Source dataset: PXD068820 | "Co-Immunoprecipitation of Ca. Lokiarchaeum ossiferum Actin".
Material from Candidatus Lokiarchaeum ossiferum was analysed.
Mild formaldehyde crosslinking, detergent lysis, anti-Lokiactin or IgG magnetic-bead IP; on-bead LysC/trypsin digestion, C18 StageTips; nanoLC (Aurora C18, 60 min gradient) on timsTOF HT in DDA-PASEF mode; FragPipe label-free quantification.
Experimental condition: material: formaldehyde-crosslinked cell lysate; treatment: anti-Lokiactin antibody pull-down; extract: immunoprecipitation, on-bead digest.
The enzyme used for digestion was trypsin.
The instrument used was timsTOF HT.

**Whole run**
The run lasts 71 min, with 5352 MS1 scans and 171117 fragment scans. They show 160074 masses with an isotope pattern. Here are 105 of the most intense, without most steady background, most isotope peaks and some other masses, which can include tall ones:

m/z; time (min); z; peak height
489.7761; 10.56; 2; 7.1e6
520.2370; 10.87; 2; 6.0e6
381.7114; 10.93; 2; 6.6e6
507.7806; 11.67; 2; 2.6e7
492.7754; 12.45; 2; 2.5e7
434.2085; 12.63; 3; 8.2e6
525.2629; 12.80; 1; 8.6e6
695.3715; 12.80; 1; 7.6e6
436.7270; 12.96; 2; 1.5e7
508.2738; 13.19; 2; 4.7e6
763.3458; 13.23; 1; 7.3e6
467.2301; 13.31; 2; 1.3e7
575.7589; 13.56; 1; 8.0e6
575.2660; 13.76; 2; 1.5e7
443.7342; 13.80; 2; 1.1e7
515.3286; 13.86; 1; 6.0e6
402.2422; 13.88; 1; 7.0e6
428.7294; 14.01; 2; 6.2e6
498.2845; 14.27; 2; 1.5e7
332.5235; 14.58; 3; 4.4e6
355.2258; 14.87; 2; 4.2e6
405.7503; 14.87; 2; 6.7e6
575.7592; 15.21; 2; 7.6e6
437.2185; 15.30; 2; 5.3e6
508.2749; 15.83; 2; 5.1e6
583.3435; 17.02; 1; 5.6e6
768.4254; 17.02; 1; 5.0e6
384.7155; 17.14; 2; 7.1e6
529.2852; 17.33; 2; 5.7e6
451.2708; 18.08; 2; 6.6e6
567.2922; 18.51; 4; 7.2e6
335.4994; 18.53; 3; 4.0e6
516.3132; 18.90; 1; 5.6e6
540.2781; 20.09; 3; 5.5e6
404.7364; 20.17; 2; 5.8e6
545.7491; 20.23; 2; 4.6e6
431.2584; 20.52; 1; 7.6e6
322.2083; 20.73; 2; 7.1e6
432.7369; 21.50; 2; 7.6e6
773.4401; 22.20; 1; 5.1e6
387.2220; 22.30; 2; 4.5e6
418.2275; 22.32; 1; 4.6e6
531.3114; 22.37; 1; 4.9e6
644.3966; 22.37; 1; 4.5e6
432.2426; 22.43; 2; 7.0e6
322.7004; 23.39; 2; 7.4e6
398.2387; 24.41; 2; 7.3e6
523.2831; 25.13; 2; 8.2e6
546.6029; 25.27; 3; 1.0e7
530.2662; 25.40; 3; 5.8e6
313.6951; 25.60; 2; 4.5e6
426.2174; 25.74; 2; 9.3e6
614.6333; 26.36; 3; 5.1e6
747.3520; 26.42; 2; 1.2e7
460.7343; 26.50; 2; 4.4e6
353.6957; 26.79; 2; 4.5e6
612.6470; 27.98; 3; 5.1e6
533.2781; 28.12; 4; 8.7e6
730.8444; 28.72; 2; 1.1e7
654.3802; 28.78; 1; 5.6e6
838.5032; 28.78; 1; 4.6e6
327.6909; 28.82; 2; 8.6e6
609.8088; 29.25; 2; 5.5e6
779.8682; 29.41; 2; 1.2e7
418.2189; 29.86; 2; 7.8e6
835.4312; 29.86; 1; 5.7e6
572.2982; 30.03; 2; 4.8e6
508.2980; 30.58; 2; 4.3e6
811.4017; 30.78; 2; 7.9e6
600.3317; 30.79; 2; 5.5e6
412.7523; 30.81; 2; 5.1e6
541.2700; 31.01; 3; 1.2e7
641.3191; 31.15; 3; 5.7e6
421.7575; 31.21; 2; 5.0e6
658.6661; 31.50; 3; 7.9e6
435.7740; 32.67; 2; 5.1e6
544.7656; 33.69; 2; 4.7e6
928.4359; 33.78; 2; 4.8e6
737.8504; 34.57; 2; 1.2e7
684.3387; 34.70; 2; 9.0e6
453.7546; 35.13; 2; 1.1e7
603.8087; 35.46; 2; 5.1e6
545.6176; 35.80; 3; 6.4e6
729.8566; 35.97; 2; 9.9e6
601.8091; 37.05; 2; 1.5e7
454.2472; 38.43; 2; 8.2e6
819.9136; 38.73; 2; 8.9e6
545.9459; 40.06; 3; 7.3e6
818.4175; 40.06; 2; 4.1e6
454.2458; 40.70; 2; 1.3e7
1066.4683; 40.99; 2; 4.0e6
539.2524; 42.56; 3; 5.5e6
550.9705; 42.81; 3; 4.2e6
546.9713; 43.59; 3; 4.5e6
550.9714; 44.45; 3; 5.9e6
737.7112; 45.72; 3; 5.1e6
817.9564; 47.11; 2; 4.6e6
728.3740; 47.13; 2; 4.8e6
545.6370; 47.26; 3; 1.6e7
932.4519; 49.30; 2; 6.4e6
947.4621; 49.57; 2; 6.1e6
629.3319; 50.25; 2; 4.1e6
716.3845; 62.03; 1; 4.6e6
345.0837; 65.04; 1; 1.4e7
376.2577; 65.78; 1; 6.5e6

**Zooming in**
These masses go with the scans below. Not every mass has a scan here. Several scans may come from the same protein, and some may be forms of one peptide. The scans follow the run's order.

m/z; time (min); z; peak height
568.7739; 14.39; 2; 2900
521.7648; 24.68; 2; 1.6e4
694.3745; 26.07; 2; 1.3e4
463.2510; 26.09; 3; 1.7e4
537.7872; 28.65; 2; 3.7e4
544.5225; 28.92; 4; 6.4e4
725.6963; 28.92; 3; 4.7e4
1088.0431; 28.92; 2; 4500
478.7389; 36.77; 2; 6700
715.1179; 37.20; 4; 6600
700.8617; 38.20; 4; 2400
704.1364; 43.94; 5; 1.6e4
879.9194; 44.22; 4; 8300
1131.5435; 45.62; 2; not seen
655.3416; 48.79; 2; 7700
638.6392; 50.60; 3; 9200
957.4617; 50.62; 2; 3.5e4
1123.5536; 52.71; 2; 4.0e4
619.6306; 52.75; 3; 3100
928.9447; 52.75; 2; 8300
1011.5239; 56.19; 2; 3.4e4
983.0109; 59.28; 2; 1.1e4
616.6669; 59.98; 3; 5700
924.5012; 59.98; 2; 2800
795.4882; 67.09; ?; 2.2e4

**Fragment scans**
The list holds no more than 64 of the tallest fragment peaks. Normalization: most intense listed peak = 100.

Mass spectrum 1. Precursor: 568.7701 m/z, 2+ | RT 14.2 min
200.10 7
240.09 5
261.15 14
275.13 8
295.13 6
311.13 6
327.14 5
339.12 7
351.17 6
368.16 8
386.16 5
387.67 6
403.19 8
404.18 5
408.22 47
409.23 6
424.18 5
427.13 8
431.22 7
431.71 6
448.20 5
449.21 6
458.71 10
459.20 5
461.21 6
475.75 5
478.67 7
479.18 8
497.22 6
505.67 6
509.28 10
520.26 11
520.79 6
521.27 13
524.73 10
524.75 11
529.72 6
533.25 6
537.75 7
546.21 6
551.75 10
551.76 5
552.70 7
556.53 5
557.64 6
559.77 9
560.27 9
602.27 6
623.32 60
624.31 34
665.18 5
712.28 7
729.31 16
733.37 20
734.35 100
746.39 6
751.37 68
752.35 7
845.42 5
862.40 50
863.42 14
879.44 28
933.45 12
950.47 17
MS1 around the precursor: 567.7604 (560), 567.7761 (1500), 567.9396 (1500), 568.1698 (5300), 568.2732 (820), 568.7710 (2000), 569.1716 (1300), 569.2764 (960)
ID: ADAQQNTFNK
Certainty: likely, 75%
Peak labels: y6-NH3 = 734.35; y6 = 751.37; y5 = 623.32; y7-NH3 = 862.40; y3 = 408.22; y7 = 879.44; y6-H2O = 733.37; y8 = 950.47; b7 = 729.31; y2 = 261.15; y8-NH3 = 933.45; y9-NH3^2+ = 524.73; y4 = 509.28; p-H2O^2+ = 559.77; p-H2O^2+ isotope = 560.27; b4-H2O = 368.16; AQ internal = 200.10; y7-H2O^2+ = 431.22; b7-NH3 = 712.28; y7-NH3^2+ = 431.71; y9^2+ = 533.25; b4 = 386.16; y8^2+ = 475.75

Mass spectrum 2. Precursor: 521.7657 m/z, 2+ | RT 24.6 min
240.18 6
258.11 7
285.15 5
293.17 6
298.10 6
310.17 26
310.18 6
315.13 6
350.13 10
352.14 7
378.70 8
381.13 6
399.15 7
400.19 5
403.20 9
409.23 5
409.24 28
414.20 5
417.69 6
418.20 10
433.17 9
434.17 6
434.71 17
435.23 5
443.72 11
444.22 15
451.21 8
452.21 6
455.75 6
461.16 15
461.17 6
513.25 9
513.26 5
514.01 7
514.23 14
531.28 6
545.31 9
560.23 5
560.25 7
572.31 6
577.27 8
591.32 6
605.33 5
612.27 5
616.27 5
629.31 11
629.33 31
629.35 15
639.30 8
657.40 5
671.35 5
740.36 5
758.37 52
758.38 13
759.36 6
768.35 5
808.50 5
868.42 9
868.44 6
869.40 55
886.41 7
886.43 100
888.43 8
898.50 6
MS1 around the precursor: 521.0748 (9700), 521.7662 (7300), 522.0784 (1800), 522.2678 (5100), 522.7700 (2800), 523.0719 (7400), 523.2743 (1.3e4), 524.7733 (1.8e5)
ID: GVQEGYVYK
Certainty: confident, 99%
From: 50S ribosomal protein L6 (NEF87_003552, A0ABY6HUS0)
Peak labels: y7 = 886.43; y7-NH3 = 869.40; y6 = 758.37; y5 = 629.33; y3 = 409.24; y2 = 310.17; y7-H2O^2+ = 434.71; y7^2+ = 443.72; EGY internal = 350.13; p-NH3^2+ = 513.25; y7-H2O = 868.42; QE internal = 258.11; QEG internal = 315.13; y4 = 572.31; b3 = 285.15; y6-H2O = 740.36; b4 = 414.20; b6-H2O = 616.27

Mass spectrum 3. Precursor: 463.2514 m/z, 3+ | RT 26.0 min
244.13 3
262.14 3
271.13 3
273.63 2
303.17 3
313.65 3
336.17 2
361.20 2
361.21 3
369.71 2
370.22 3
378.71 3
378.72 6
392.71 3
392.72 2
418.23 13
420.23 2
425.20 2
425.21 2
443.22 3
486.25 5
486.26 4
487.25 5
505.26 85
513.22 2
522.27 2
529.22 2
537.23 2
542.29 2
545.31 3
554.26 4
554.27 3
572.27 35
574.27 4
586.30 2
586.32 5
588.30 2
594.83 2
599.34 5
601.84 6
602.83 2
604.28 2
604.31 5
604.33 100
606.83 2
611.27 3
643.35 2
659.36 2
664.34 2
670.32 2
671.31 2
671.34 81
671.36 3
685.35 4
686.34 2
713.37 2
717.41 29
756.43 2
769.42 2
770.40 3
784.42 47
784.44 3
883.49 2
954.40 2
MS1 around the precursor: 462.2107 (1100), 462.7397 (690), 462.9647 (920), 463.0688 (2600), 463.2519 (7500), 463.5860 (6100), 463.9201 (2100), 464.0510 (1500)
ID: ANKEEVIVSGVDK
Certainty: confident, 99%
From: 50S ribosomal protein L6 (NEF87_003552, A0ABY6HUS0)
Peak labels: y6 = 604.33; y5 = 505.26; b6 = 671.34; b7 = 784.42; b5 = 572.27; y7 = 717.41; y4 = 418.23; y11^2+ = 601.84; y5-H2O = 487.25; y6-H2O = 586.32; b5-H2O = 554.26; y3 = 361.21; y2 = 262.14; b4 = 443.22; y2-H2O = 244.13; a6 = 643.35; b4-H2O = 425.21; b6^2+ = 336.17; b7^2+ = 392.72; b8 = 883.49; a7 = 756.43

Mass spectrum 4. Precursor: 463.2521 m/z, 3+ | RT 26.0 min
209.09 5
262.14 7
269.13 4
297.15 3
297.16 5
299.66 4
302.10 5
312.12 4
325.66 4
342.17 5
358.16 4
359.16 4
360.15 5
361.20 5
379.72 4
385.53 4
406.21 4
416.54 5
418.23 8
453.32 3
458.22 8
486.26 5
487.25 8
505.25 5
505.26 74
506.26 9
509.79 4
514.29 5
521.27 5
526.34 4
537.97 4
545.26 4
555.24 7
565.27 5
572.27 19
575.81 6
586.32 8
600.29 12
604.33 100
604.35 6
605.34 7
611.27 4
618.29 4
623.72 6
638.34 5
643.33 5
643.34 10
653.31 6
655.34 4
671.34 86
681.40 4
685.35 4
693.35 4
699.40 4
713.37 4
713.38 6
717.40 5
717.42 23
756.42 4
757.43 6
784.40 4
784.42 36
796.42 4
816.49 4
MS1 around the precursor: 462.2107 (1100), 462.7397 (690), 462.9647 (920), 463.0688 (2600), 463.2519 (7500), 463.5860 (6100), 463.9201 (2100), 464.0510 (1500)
The same precursor as scan 3 and at about the same time. The peaks in common include that scan's b5, b6, b7, y2, y4, y5, y6 and y7.
ID: ANKEEVIVSGVDK
Certainty: confident, 99%
From: 50S ribosomal protein L6 (NEF87_003552, A0ABY6HUS0)
Peak labels: y6 = 604.33; b6 = 671.34; y5 = 505.26; b7 = 784.42; y7 = 717.42; b5 = 572.27; a6 = 643.34; y4 = 418.23; y5-H2O = 487.25; y6-H2O = 586.32; y2 = 262.14; b5-NH3 = 555.24; b6-H2O = 653.31; b3-NH3 = 297.16; KEEV internal = 486.26; y7-H2O = 699.40; SGVD internal = 359.16; y8 = 816.49; EEV internal = 358.16

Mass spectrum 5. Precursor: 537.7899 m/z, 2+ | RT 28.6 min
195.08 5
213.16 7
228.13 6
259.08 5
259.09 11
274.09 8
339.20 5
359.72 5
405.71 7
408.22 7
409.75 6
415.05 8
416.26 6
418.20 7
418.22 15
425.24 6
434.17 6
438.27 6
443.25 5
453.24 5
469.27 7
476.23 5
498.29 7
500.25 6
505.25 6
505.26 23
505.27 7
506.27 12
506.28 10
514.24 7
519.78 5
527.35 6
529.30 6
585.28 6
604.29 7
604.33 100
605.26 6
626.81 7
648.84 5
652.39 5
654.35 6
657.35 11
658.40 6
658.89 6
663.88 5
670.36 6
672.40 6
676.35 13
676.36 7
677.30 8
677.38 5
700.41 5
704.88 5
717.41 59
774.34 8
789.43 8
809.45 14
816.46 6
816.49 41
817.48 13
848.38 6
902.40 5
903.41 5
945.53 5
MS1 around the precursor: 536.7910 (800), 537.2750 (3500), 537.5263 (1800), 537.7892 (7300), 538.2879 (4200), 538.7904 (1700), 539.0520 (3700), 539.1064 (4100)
Against scan 3, this peptide measures about 313.17 Da lighter. Shared peaks include that scan's y4, y5, y6 and y7. Shifted by that mass: scan 3's b5 to 259.09 (b2 here).
ID: EEVIVSGVDK
Certainty: confident, 99%
From: 50S ribosomal protein L6 (NEF87_003552, A0ABY6HUS0)
Peak labels: y6 = 604.33; y7 = 717.41; y8 = 816.49; y5 = 505.26; y4 = 418.22; b2 = 259.09; b6 = 657.35; VI internal = 213.16; b4-H2O = 453.24; y9 = 945.53

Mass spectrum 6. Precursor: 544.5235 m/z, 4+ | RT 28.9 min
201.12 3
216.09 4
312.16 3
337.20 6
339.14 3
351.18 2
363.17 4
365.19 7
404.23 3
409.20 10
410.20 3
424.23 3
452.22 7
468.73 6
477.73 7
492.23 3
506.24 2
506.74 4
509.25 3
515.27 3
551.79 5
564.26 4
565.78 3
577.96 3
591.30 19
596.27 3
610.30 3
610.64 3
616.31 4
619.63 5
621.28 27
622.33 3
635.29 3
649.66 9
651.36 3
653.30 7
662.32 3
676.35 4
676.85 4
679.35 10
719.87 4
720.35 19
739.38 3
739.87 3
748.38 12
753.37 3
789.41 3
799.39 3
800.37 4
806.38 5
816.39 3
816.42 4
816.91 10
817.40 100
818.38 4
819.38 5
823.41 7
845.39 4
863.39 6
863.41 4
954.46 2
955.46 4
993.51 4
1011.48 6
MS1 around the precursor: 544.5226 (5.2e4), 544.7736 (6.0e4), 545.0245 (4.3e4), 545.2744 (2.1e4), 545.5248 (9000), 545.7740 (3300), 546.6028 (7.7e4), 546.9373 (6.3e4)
ID: EVTNVHGSGIGLGHPVGC[Carbamidomethyl]TGAR
Certainty: confident, 99%
From: 3-ketoacyl-CoA thiolase (NEF87_001581, A0ABY6HP46)
Peak labels: y8 = 817.40; y6 = 621.28; y7 = 720.35; y12^2+ = 591.30; y16^2+ = 748.38; y8^2+ = 409.20; y17^2+ = 816.91; y20^3+ = 649.66; TNVH internal = 452.22; y9^2+ = 477.73; GLGH internal = 365.19; y9-H2O^2+ = 468.73; b9-H2O = 863.39; y10 = 1011.48; b8-H2O = 806.38; y14^2+ isotope = 676.85; y14^2+ = 676.35; y5 = 564.26; y8-NH3 = 800.37; y15^2+ = 719.87; y16-NH3^2+ = 739.87; y16-H2O^2+ = 739.38; y8-H2O = 799.39; y18^3+ = 577.96; y4 = 404.23; b3-H2O = 312.16; b6-H2O = 662.32; a2 = 201.12; NVH internal = 351.18; y10^2+ = 506.24; y9 = 954.46

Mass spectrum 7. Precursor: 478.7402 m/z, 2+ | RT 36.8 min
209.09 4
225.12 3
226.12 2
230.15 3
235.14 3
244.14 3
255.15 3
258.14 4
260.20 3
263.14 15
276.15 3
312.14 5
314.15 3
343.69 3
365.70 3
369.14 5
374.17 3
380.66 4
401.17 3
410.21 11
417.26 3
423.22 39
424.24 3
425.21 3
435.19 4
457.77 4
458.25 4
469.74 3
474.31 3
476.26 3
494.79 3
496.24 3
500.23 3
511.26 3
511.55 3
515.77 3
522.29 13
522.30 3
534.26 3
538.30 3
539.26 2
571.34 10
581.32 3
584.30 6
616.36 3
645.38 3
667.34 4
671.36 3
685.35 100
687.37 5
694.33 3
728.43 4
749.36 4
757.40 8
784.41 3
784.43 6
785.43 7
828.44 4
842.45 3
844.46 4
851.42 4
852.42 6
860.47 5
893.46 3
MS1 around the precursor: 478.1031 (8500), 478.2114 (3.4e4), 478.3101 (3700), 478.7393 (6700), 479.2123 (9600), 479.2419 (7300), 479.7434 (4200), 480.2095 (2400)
ID: DGVYVFEK
Certainty: confident, 99%
From: 50S ribosomal protein L6 (NEF87_003552, A0ABY6HUS0)
Peak labels: y5 = 685.35; y3 = 423.22; y4 = 522.29; YVF internal = 410.21; y6 = 784.43; b4 = 435.19; y2-H2O = 258.14; y5-H2O = 667.34; b5 = 534.26; p-H2O^2+ = 469.74
Another precursor seems to contribute: EAADLWPR/2 at m/z 479.24, with y3 = 458.25; y4 = 571.34; y6 = 757.40; y7 = 828.44

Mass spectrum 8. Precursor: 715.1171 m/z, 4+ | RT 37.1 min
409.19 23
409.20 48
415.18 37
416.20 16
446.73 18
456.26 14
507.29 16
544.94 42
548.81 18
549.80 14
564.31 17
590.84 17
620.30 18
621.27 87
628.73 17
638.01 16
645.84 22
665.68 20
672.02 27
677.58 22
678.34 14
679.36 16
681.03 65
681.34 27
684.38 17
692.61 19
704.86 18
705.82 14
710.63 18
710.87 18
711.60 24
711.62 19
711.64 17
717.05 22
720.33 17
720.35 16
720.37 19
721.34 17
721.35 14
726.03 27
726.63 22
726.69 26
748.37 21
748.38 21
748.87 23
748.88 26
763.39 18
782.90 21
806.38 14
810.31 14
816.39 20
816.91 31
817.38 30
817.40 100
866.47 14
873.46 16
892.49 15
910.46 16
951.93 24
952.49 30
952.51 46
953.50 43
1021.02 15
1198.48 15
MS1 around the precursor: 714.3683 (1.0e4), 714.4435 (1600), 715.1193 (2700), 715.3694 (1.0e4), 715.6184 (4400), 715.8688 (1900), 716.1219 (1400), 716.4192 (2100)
Compared with scan 6, the neutral mass is about 682.37 Da heavier. The peaks in common include scan 6's y6, y7, y8, y8^2+, y16^2+ and y17^2+.
ID: ELGLNREVTNVHGSGIGLGHPVGC[Carbamidomethyl]TGAR
Certainty: probable, 90%
From: 3-ketoacyl-CoA thiolase (NEF87_001581, A0ABY6HP46)
Peak labels: y8 = 817.40; y6 = 621.27; b20^3+ = 681.03; y8^2+ = 409.20; b19^2+ = 952.51; y17^3+ = 544.94; y17^2+ = 816.91; y16^2+ isotope = 748.88; y16^2+ = 748.38; p-H2O^4+ = 710.63; p-NH3^4+ = 710.87; y7 = 720.35; b20^2+ = 1021.02; b8^2+ = 456.26

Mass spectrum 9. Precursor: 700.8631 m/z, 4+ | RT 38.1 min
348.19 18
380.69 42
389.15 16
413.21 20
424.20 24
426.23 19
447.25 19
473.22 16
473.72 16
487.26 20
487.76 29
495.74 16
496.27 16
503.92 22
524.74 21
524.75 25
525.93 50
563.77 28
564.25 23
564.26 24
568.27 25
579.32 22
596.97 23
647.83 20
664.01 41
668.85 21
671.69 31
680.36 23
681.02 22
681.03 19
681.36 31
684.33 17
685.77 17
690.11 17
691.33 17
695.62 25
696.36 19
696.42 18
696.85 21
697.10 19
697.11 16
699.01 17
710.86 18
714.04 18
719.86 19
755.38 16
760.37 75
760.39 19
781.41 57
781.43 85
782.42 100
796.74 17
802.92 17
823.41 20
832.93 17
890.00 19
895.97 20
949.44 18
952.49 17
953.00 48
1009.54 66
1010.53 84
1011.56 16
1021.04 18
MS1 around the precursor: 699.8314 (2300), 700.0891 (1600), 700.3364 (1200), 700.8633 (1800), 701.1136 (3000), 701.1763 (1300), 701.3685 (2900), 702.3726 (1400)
Relative to scan 8, the neutral mass is about 57.02 Da lighter. Recurring here: scan 8's b20^2+ and b20^3+. Shifted by that mass, divided by the ion's charge: that scan's y6 to 564.26, y8 to 760.37, y8^2+ to 380.69, y16^2+ to 719.86, y17^3+ to 525.93.
ID: ELGLNREVTNVHGSGIGLGHPVGCTGAR
Certainty: possible, 55%
From: 3-ketoacyl-CoA thiolase (NEF87_001581, A0ABY6HP46), if the peptide is right
Peak labels: y8 = 760.37; y17^3+ = 525.93; y8^2+ = 380.69; y6 = 564.26; y19^3+ = 596.97; b20^3+ = 681.02; y14^2+ = 647.83; p-H2O^4+ = 696.36; y16^2+ = 719.86; b8-H2O^2+ = 447.25; b20^2+ = 1021.04; y16-H2O^2+ = 710.86; b19^2+ = 952.49; y24^3+ = 796.74

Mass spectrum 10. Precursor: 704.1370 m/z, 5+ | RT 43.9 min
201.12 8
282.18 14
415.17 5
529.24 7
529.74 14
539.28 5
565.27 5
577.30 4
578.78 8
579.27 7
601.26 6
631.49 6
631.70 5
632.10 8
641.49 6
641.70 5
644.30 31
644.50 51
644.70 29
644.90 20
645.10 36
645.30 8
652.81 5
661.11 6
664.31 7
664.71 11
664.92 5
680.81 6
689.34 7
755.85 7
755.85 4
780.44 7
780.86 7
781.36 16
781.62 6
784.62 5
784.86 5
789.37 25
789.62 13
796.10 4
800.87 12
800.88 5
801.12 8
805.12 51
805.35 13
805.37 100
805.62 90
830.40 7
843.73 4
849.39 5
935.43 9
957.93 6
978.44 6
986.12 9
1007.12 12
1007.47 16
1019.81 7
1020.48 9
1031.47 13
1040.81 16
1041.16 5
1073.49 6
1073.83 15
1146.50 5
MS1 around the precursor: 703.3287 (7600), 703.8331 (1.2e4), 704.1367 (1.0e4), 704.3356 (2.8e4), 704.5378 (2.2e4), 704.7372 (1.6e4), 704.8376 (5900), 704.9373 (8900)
ID: LSVPTSEWQRGDVFTCSVM[Oxidation]HEALHNHYTQK
Certainty: likely, 70%
Peak labels: y27^5+ isotope = 644.50; y27^5+ = 644.30; y27^5+ 2nd isotope = 644.70; y27^5+ 3rd isotope = 644.90; y26^3+ = 1040.81; b3-H2O = 282.18; y17^2+ = 1031.47; y25^3+ = 1007.12; b2 = 201.12; y11^2+ = 689.34; y21^3+ = 830.40; y16^2+ = 957.93; y4 = 539.28

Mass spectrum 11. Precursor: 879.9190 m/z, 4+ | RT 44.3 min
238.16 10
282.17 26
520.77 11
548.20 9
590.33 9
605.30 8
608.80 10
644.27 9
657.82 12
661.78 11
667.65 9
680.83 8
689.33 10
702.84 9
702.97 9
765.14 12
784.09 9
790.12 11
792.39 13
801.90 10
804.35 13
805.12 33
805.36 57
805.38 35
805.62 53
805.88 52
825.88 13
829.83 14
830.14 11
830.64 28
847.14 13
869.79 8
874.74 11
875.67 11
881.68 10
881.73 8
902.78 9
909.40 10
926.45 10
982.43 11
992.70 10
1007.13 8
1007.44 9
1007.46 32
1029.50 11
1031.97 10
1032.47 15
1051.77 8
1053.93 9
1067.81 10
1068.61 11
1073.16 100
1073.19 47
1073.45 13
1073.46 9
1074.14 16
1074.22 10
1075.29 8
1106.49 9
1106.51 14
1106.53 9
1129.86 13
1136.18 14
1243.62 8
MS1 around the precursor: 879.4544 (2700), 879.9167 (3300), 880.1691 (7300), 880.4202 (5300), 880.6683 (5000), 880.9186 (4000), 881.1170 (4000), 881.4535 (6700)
ID: unknown

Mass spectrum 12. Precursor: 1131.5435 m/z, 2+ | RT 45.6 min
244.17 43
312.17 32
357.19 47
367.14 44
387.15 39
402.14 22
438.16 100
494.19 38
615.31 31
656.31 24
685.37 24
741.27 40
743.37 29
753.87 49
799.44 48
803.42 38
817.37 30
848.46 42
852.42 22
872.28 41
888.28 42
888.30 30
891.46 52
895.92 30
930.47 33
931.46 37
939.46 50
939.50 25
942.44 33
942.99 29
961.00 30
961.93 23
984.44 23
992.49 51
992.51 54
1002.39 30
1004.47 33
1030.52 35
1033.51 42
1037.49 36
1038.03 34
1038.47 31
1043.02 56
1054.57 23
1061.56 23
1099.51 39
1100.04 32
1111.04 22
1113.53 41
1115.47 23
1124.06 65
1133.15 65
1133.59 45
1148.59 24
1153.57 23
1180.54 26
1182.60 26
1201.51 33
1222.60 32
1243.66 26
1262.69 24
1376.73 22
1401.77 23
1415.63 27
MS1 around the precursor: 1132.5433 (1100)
ID: STGKPTLYNVSLIM[Oxidation]SDTASTC[Carbamidomethyl]
Certainty: likely, 80%
Peak labels: y4 = 438.16; b18-H2O^2+ = 939.46; b20-H2O^2+ = 1033.51; b8 = 848.46; y7 = 741.27; y19^2+ = 1037.49; y11 = 1201.51; y8 = 888.30; b12-H2O = 1243.66; b11 = 1148.59; b10 = 1061.56

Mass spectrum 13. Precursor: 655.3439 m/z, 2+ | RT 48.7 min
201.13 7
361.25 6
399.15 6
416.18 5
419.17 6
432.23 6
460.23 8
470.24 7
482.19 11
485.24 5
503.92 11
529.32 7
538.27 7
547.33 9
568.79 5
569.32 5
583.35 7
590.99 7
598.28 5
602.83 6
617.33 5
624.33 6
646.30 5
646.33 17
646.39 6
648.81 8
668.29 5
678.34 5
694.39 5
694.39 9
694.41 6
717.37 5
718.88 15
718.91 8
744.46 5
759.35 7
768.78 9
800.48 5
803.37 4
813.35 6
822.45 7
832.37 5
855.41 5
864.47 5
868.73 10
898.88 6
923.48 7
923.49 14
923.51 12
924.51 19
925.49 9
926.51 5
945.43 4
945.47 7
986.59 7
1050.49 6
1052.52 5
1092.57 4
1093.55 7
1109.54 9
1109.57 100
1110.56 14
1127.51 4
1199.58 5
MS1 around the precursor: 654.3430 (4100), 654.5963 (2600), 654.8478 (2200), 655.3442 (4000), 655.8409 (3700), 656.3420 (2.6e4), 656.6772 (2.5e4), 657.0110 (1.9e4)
ID: SLGETQFWTIK
Certainty: confident, 99%
From: 50S ribosomal protein L6 (NEF87_003552, A0ABY6HUS0)
Peak labels: y9 = 1109.57; p-H2O^2+ = 646.33; y7 = 923.49; y4 = 547.33; y5 = 694.39; y4-H2O = 529.32; y6 = 822.45; b9 = 1050.49; y3 = 361.25; GETQ internal = 416.18; b6-H2O = 598.28

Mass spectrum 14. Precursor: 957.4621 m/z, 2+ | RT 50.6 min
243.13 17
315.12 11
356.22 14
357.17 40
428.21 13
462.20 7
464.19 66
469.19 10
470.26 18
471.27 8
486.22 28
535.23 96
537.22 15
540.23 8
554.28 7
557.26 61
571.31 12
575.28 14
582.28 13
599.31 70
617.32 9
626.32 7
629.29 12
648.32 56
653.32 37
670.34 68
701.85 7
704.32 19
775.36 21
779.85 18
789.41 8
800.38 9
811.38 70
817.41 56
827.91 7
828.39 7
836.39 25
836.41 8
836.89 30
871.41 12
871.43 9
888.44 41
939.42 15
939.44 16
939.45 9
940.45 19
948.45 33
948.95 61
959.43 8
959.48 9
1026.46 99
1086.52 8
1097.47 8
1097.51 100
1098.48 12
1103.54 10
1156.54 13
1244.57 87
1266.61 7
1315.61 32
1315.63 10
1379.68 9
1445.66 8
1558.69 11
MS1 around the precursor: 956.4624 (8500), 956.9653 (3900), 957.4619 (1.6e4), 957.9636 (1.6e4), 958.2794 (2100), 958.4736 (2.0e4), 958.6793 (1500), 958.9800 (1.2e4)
ID: IEINEAFASQYLAC[Carbamidomethyl]ER
Certainty: confident, 99%
From: 3-ketoacyl-CoA thiolase (NEF87_001581, A0ABY6HP46)
Peak labels: y9 = 1097.51; y8 = 1026.46; y4 = 535.23; y10 = 1244.57; b5 = 599.31; y6 = 811.38; b6 = 670.34; y3 = 464.19; p-NH3^2+ = 948.95; b7 = 817.41; y5 = 648.32; b8 = 888.44; EIN internal = 357.17; b6-NH3 = 653.32; p-H2O^2+ = 948.45; y11 = 1315.61; y14^2+ isotope = 836.89; EINE internal = 486.22; y14^2+ = 836.39; y7 isotope = 940.45; y13^2+ = 779.85; b4 = 470.26; b2 = 243.13; y7 = 939.44; b3 = 356.22; b5-NH3 = 582.28; a5 = 571.31; y13 = 1558.69; b10 = 1103.54; b8-NH3 = 871.43; b7-NH3 = 800.38; b12 = 1379.68; a7 = 789.41; b10-NH3 = 1086.52; NEAF internal = 462.20; b11 = 1266.61

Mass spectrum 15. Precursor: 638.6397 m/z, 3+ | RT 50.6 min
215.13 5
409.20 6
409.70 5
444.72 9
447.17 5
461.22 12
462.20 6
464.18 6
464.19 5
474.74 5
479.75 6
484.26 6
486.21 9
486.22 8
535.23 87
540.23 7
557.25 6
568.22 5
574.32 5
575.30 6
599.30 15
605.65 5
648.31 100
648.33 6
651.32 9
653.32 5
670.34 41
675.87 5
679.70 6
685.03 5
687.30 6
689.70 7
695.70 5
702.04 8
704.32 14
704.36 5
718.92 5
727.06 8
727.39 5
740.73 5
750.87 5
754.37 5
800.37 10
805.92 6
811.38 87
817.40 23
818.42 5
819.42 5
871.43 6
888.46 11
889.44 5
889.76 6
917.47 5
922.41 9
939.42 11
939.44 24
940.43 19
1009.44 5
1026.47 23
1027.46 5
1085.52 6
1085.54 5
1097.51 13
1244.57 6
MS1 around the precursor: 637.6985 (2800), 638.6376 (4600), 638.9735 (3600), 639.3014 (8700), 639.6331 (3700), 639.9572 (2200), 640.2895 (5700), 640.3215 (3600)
Same neutral mass as scan 14, in a different charge state and at about the same time. Recurring here: scan 14's y3, y4, y5, y6, y7, y8, y9 and y10.
ID: IEINEAFASQYLAC[Carbamidomethyl]ER
Certainty: confident, 99%
From: 3-ketoacyl-CoA thiolase (NEF87_001581, A0ABY6HP46)
Peak labels: y5 = 648.31; y6 = 811.38; y4 = 535.23; b6 = 670.34; y7 = 939.44; y8 = 1026.47; b7 = 817.40; b5 = 599.30; y9 = 1097.51; y7-H2O^2+ = 461.22; b8 = 888.46; y7-NH3 = 922.41; y10 = 1244.57; b10-H2O = 1085.52; NEAF internal = 462.20; b8-NH3 = 871.43; y3 = 464.19; y3-NH3 = 447.17; y8-NH3 = 1009.44; b6-NH3 = 653.32

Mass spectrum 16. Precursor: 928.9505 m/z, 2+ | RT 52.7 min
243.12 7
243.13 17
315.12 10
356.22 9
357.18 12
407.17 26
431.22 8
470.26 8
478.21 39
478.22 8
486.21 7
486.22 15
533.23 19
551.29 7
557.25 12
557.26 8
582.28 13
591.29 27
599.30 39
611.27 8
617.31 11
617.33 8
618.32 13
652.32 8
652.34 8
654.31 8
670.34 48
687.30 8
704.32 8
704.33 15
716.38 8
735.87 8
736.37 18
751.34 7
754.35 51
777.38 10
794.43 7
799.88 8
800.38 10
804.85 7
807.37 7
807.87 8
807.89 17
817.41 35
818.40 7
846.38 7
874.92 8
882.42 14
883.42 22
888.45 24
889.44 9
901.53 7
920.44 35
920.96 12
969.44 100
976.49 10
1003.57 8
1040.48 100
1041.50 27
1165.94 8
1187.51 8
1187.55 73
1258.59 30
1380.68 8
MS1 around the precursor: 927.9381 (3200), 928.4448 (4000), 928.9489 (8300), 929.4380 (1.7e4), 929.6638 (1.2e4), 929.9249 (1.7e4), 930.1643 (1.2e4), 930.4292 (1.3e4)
Against scan 15, this peptide measures about 57.01 Da lighter. Recurring here: that scan's b5, b6, b7 and b8. Shifted by that mass: scan 15's y3 to 407.17, y5 to 591.29, y6 to 754.35, y7 to 882.42, y8 to 969.44.
ID: IEINEAFASQYLACER
Certainty: confident, 99%
From: 3-ketoacyl-CoA thiolase (NEF87_001581, A0ABY6HP46)
Peak labels: y9 = 1040.48; y8 = 969.44; y10 = 1187.55; y6 = 754.35; b6 = 670.34; y4 = 478.21; b5 = 599.30; p-NH3^2+ = 920.44; b7 = 817.41; y11 = 1258.59; y5 = 591.29; y3 = 407.17; b8 = 888.45; b2 = 243.13; y14^2+ = 807.89; y7 = 882.42; b5-NH3 = 582.28; EIN internal = 357.18; b7-NH3 = 800.38; b3 = 356.22; b4 = 470.26; b6-H2O = 652.34; y13^2+ = 751.34

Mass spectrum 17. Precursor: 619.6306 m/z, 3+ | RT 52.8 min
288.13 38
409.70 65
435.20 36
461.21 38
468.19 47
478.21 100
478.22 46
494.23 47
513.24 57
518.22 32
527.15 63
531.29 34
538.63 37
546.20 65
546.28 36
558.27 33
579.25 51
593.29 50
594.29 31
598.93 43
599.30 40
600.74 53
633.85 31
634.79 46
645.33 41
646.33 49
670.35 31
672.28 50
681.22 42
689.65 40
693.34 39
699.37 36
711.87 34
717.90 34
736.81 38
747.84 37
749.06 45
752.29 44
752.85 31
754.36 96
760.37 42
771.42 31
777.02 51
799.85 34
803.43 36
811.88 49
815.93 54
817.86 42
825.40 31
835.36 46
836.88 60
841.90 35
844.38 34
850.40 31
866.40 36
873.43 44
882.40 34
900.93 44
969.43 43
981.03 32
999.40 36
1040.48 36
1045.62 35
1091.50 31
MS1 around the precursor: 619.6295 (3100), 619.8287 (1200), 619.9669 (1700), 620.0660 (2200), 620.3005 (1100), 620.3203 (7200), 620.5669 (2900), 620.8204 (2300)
Same neutral mass as scan 16, at another charge and at about the same time. Recurring here: that scan's b5, b6, y4, y6, y7, y8 and y9.
ID: IEINEAFASQYLACER
Certainty: probable, 90%
From: 3-ketoacyl-CoA thiolase (NEF87_001581, A0ABY6HP46)
Peak labels: y4 = 478.21; y6 = 754.36; y8 = 969.43; b5 = 599.30; y9 = 1040.48; y7 = 882.40; y10^2+ = 594.29; b6 = 670.35

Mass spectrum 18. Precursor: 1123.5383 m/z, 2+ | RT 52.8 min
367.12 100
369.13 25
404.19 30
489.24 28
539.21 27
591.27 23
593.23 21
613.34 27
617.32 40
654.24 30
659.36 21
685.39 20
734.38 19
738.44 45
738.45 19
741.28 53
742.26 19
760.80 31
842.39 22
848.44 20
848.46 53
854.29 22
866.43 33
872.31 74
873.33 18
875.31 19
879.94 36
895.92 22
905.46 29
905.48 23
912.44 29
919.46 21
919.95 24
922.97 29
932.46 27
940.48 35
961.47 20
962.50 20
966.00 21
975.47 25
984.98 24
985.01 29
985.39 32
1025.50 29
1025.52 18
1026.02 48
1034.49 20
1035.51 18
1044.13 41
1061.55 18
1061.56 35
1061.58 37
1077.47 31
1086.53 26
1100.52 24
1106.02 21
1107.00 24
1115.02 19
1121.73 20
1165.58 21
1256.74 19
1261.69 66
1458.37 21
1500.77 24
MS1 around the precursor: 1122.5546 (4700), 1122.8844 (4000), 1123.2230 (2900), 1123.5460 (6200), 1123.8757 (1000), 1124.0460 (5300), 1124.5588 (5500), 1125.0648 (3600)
ID: STGKPTLYNVSLIMSDTASTC[Carbamidomethyl]
Certainty: confident, 99%
Peak labels: y3 = 367.12; y8 = 872.31; b12 = 1261.69; y7 = 741.28; b8 = 848.46; b20-NH3^2+ = 1026.02; b10 = 1061.56; b18^2+ = 940.48; y9 = 985.39; y6 = 654.24; y5 = 539.21; b19-NH3^2+ = 975.47; y8-H2O = 854.29; b7 = 685.39; b9 = 962.50; p-NH3^2+ = 1115.02; b20-H2O^2+ = 1025.52

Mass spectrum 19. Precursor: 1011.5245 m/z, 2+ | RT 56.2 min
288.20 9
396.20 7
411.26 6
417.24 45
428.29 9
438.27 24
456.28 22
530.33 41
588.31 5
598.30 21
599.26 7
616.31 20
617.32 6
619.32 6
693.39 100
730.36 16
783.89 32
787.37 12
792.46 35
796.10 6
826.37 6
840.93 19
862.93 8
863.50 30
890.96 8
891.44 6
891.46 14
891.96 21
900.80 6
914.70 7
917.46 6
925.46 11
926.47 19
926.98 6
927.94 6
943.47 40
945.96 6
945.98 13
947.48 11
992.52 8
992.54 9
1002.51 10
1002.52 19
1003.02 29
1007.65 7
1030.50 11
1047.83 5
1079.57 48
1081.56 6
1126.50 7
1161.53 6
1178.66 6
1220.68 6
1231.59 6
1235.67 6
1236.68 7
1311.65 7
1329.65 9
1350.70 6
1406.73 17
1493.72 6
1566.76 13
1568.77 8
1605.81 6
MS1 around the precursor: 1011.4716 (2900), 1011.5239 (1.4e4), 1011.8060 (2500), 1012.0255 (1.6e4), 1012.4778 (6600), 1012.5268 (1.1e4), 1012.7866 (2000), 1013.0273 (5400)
ID: GLATLC[Carbamidomethyl]GGGGVSEAVYLERL
Certainty: confident, 99%
From: 3-ketoacyl-CoA thiolase (NEF87_001581, A0ABY6HP46)
Peak labels: y5 = 693.39; y9 = 1079.57; y3 = 417.24; y4 = 530.33; b11 = 943.47; y6 = 792.46; y15^2+ = 783.89; y7 = 863.50; p-NH3^2+ = 1003.02; b5-H2O = 438.27; b5 = 456.28; y17^2+ 2nd isotope = 891.96; b6-H2O = 598.30; b6 = 616.31; p-H2O^2+ = 1002.52; y18^2+ = 926.47; y14 = 1406.73; b8 = 730.36; y17^2+ isotope = 891.46; y15 = 1566.76; b9 = 787.37; b11-H2O = 925.46; b12 = 1030.50; a12 = 1002.51; y2 = 288.20; y8 = 992.54; a5 = 428.29; b15 = 1329.65; y17^2+ = 890.96; y11 isotope = 1236.68; b15-H2O = 1311.65; y18-H2O^2+ = 917.46; y11 = 1235.67; b19^2+ = 945.96; y10 = 1178.66; b10-H2O = 826.37; b17 = 1605.81

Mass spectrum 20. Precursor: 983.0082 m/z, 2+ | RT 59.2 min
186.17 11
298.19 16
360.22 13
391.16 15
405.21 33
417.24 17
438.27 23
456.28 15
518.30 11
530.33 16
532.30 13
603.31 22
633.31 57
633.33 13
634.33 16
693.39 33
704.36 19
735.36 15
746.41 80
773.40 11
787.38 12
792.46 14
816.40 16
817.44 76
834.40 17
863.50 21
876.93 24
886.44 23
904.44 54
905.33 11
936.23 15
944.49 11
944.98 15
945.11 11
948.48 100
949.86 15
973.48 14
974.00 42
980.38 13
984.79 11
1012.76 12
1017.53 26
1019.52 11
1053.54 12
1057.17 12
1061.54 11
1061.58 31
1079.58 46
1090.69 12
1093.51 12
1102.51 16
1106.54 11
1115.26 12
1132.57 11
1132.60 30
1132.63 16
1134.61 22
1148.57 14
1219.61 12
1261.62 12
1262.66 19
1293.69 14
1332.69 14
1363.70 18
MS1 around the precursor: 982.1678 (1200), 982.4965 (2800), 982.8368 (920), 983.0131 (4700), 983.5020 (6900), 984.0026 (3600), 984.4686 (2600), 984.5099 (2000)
Compared with scan 19, the neutral mass is about 57.03 Da lighter. Shared peaks include scan 19's b5, y3, y4, y5, y6, y7 and y9. Shifted by that mass: that scan's b11 to 886.44, b12 to 973.48.
ID: GLATLCGGGGVSEAVYLERL
Certainty: probable, 90%
From: 3-ketoacyl-CoA thiolase (NEF87_001581, A0ABY6HP46)
Peak labels: y9 = 1079.58; p-H2O^2+ = 974.00; y5 = 693.39; y9-H2O = 1061.58; b5-H2O = 438.27; b11 = 886.44; y7 = 863.50; y3 = 417.24; y4 = 530.33; b13 = 1102.51; b5 = 456.28; b12 = 973.48; y13-NH3 = 1332.69; y6 = 792.46; b10 = 787.38

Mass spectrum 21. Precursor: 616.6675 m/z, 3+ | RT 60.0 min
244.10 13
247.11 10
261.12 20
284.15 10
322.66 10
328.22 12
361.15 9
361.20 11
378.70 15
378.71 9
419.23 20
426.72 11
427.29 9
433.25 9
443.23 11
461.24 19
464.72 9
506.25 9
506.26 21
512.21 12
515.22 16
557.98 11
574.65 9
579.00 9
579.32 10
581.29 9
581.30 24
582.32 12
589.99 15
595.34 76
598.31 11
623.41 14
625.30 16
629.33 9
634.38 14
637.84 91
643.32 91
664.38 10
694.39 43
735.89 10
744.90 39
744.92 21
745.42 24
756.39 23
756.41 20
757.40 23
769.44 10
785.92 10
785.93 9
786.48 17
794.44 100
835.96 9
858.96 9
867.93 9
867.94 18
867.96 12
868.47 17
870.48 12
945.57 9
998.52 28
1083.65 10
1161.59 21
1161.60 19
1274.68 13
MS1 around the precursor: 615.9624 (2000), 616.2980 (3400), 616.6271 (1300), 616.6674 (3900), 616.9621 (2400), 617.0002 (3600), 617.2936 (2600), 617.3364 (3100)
ID: IM[Oxidation]VTLLYELIHSGNTK
Certainty: confident, 99%
From: 3-ketoacyl-CoA thiolase (NEF87_001581, A0ABY6HP46)
Peak labels: y14^2+ = 794.44; y6 = 643.32; y11^2+ = 637.84; p-CH4SO^3+ = 595.34; y12^2+ = 694.39; y13^2+ = 744.90; y9 = 998.52; y10^2+ = 581.30; y7 = 756.39; y10 = 1161.59; y5 = 506.26; y4 = 419.23; b2 = 261.12; b4 = 461.24; b7-CH4SO = 786.48; y6-H2O = 625.30; b6-CH4SO = 623.41; y11 = 1274.68; y15^2+ = 867.96; b4-H2O = 443.23; M[Oxidation]V internal = 247.11; y13-H2O^2+ = 735.89; VTLL internal = 427.29; y7^2+ = 378.71; y15-H2O^2+ = 858.96; y14-NH3^2+ = 785.93; a4 = 433.25; y11-NH3^2+ = 629.33; y15-CH4SO^2+ = 835.96

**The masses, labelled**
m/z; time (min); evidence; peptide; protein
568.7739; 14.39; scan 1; ADAQQNTFNK (uncertain); -
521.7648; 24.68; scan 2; GVQEGYVYK; 50S ribosomal protein L6 (A0ABY6HUS0)
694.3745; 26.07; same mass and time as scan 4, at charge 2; ANKEEVIVSGVDK; 50S ribosomal protein L6 (A0ABY6HUS0)
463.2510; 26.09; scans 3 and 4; ANKEEVIVSGVDK; 50S ribosomal protein L6 (A0ABY6HUS0)
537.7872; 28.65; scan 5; EEVIVSGVDK; 50S ribosomal protein L6 (A0ABY6HUS0)
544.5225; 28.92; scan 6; EVTNVHGSGIGLGHPVGC[Carbamidomethyl]TGAR; 3-ketoacyl-CoA thiolase (A0ABY6HP46)
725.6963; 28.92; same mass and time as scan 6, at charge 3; EVTNVHGSGIGLGHPVGC[Carbamidomethyl]TGAR; 3-ketoacyl-CoA thiolase (A0ABY6HP46)
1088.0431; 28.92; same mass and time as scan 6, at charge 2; EVTNVHGSGIGLGHPVGC[Carbamidomethyl]TGAR; 3-ketoacyl-CoA thiolase (A0ABY6HP46)
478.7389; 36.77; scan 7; DGVYVFEK; 50S ribosomal protein L6 (A0ABY6HUS0)
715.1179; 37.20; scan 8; ELGLNREVTNVHGSGIGLGHPVGC[Carbamidomethyl]TGAR; 3-ketoacyl-CoA thiolase (A0ABY6HP46)
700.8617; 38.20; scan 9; ELGLNREVTNVHGSGIGLGHPVGCTGAR (uncertain); 3-ketoacyl-CoA thiolase (A0ABY6HP46), if the peptide is right
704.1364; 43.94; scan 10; LSVPTSEWQRGDVFTCSVM[Oxidation]HEALHNHYTQK (uncertain); -
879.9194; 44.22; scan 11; no label; -
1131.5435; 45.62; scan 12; STGKPTLYNVSLIM[Oxidation]SDTASTC[Carbamidomethyl] (uncertain); -
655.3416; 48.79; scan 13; SLGETQFWTIK; 50S ribosomal protein L6 (A0ABY6HUS0)
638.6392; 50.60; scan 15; IEINEAFASQYLAC[Carbamidomethyl]ER; 3-ketoacyl-CoA thiolase (A0ABY6HP46)
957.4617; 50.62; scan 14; IEINEAFASQYLAC[Carbamidomethyl]ER; 3-ketoacyl-CoA thiolase (A0ABY6HP46)
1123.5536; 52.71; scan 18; STGKPTLYNVSLIMSDTASTC[Carbamidomethyl]; -
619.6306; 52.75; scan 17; IEINEAFASQYLACER; 3-ketoacyl-CoA thiolase (A0ABY6HP46)
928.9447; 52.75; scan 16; IEINEAFASQYLACER; 3-ketoacyl-CoA thiolase (A0ABY6HP46)
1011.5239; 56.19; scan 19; GLATLC[Carbamidomethyl]GGGGVSEAVYLERL; 3-ketoacyl-CoA thiolase (A0ABY6HP46)
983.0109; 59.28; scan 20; GLATLCGGGGVSEAVYLERL; 3-ketoacyl-CoA thiolase (A0ABY6HP46)
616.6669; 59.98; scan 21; IM[Oxidation]VTLLYELIHSGNTK; 3-ketoacyl-CoA thiolase (A0ABY6HP46)
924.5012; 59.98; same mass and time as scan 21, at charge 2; IM[Oxidation]VTLLYELIHSGNTK; 3-ketoacyl-CoA thiolase (A0ABY6HP46)
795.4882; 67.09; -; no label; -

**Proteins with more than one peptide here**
- Scans 2, 3, 4, 5, 7 and 13: 5 peptides of 50S ribosomal protein L6 (NEF87_003552, A0ABY6HUS0). These scans cover residues 83-91, 137-149 and 175-193 of its 193 residues.
- Scans 6, 8, 14, 15, 16, 17, 19, 20 and 21: 5 peptides of 3-ketoacyl-CoA thiolase (NEF87_001581, A0ABY6HP46). These scans cover residues 399-478 of its 478 residues. Scan 9 may belong here too.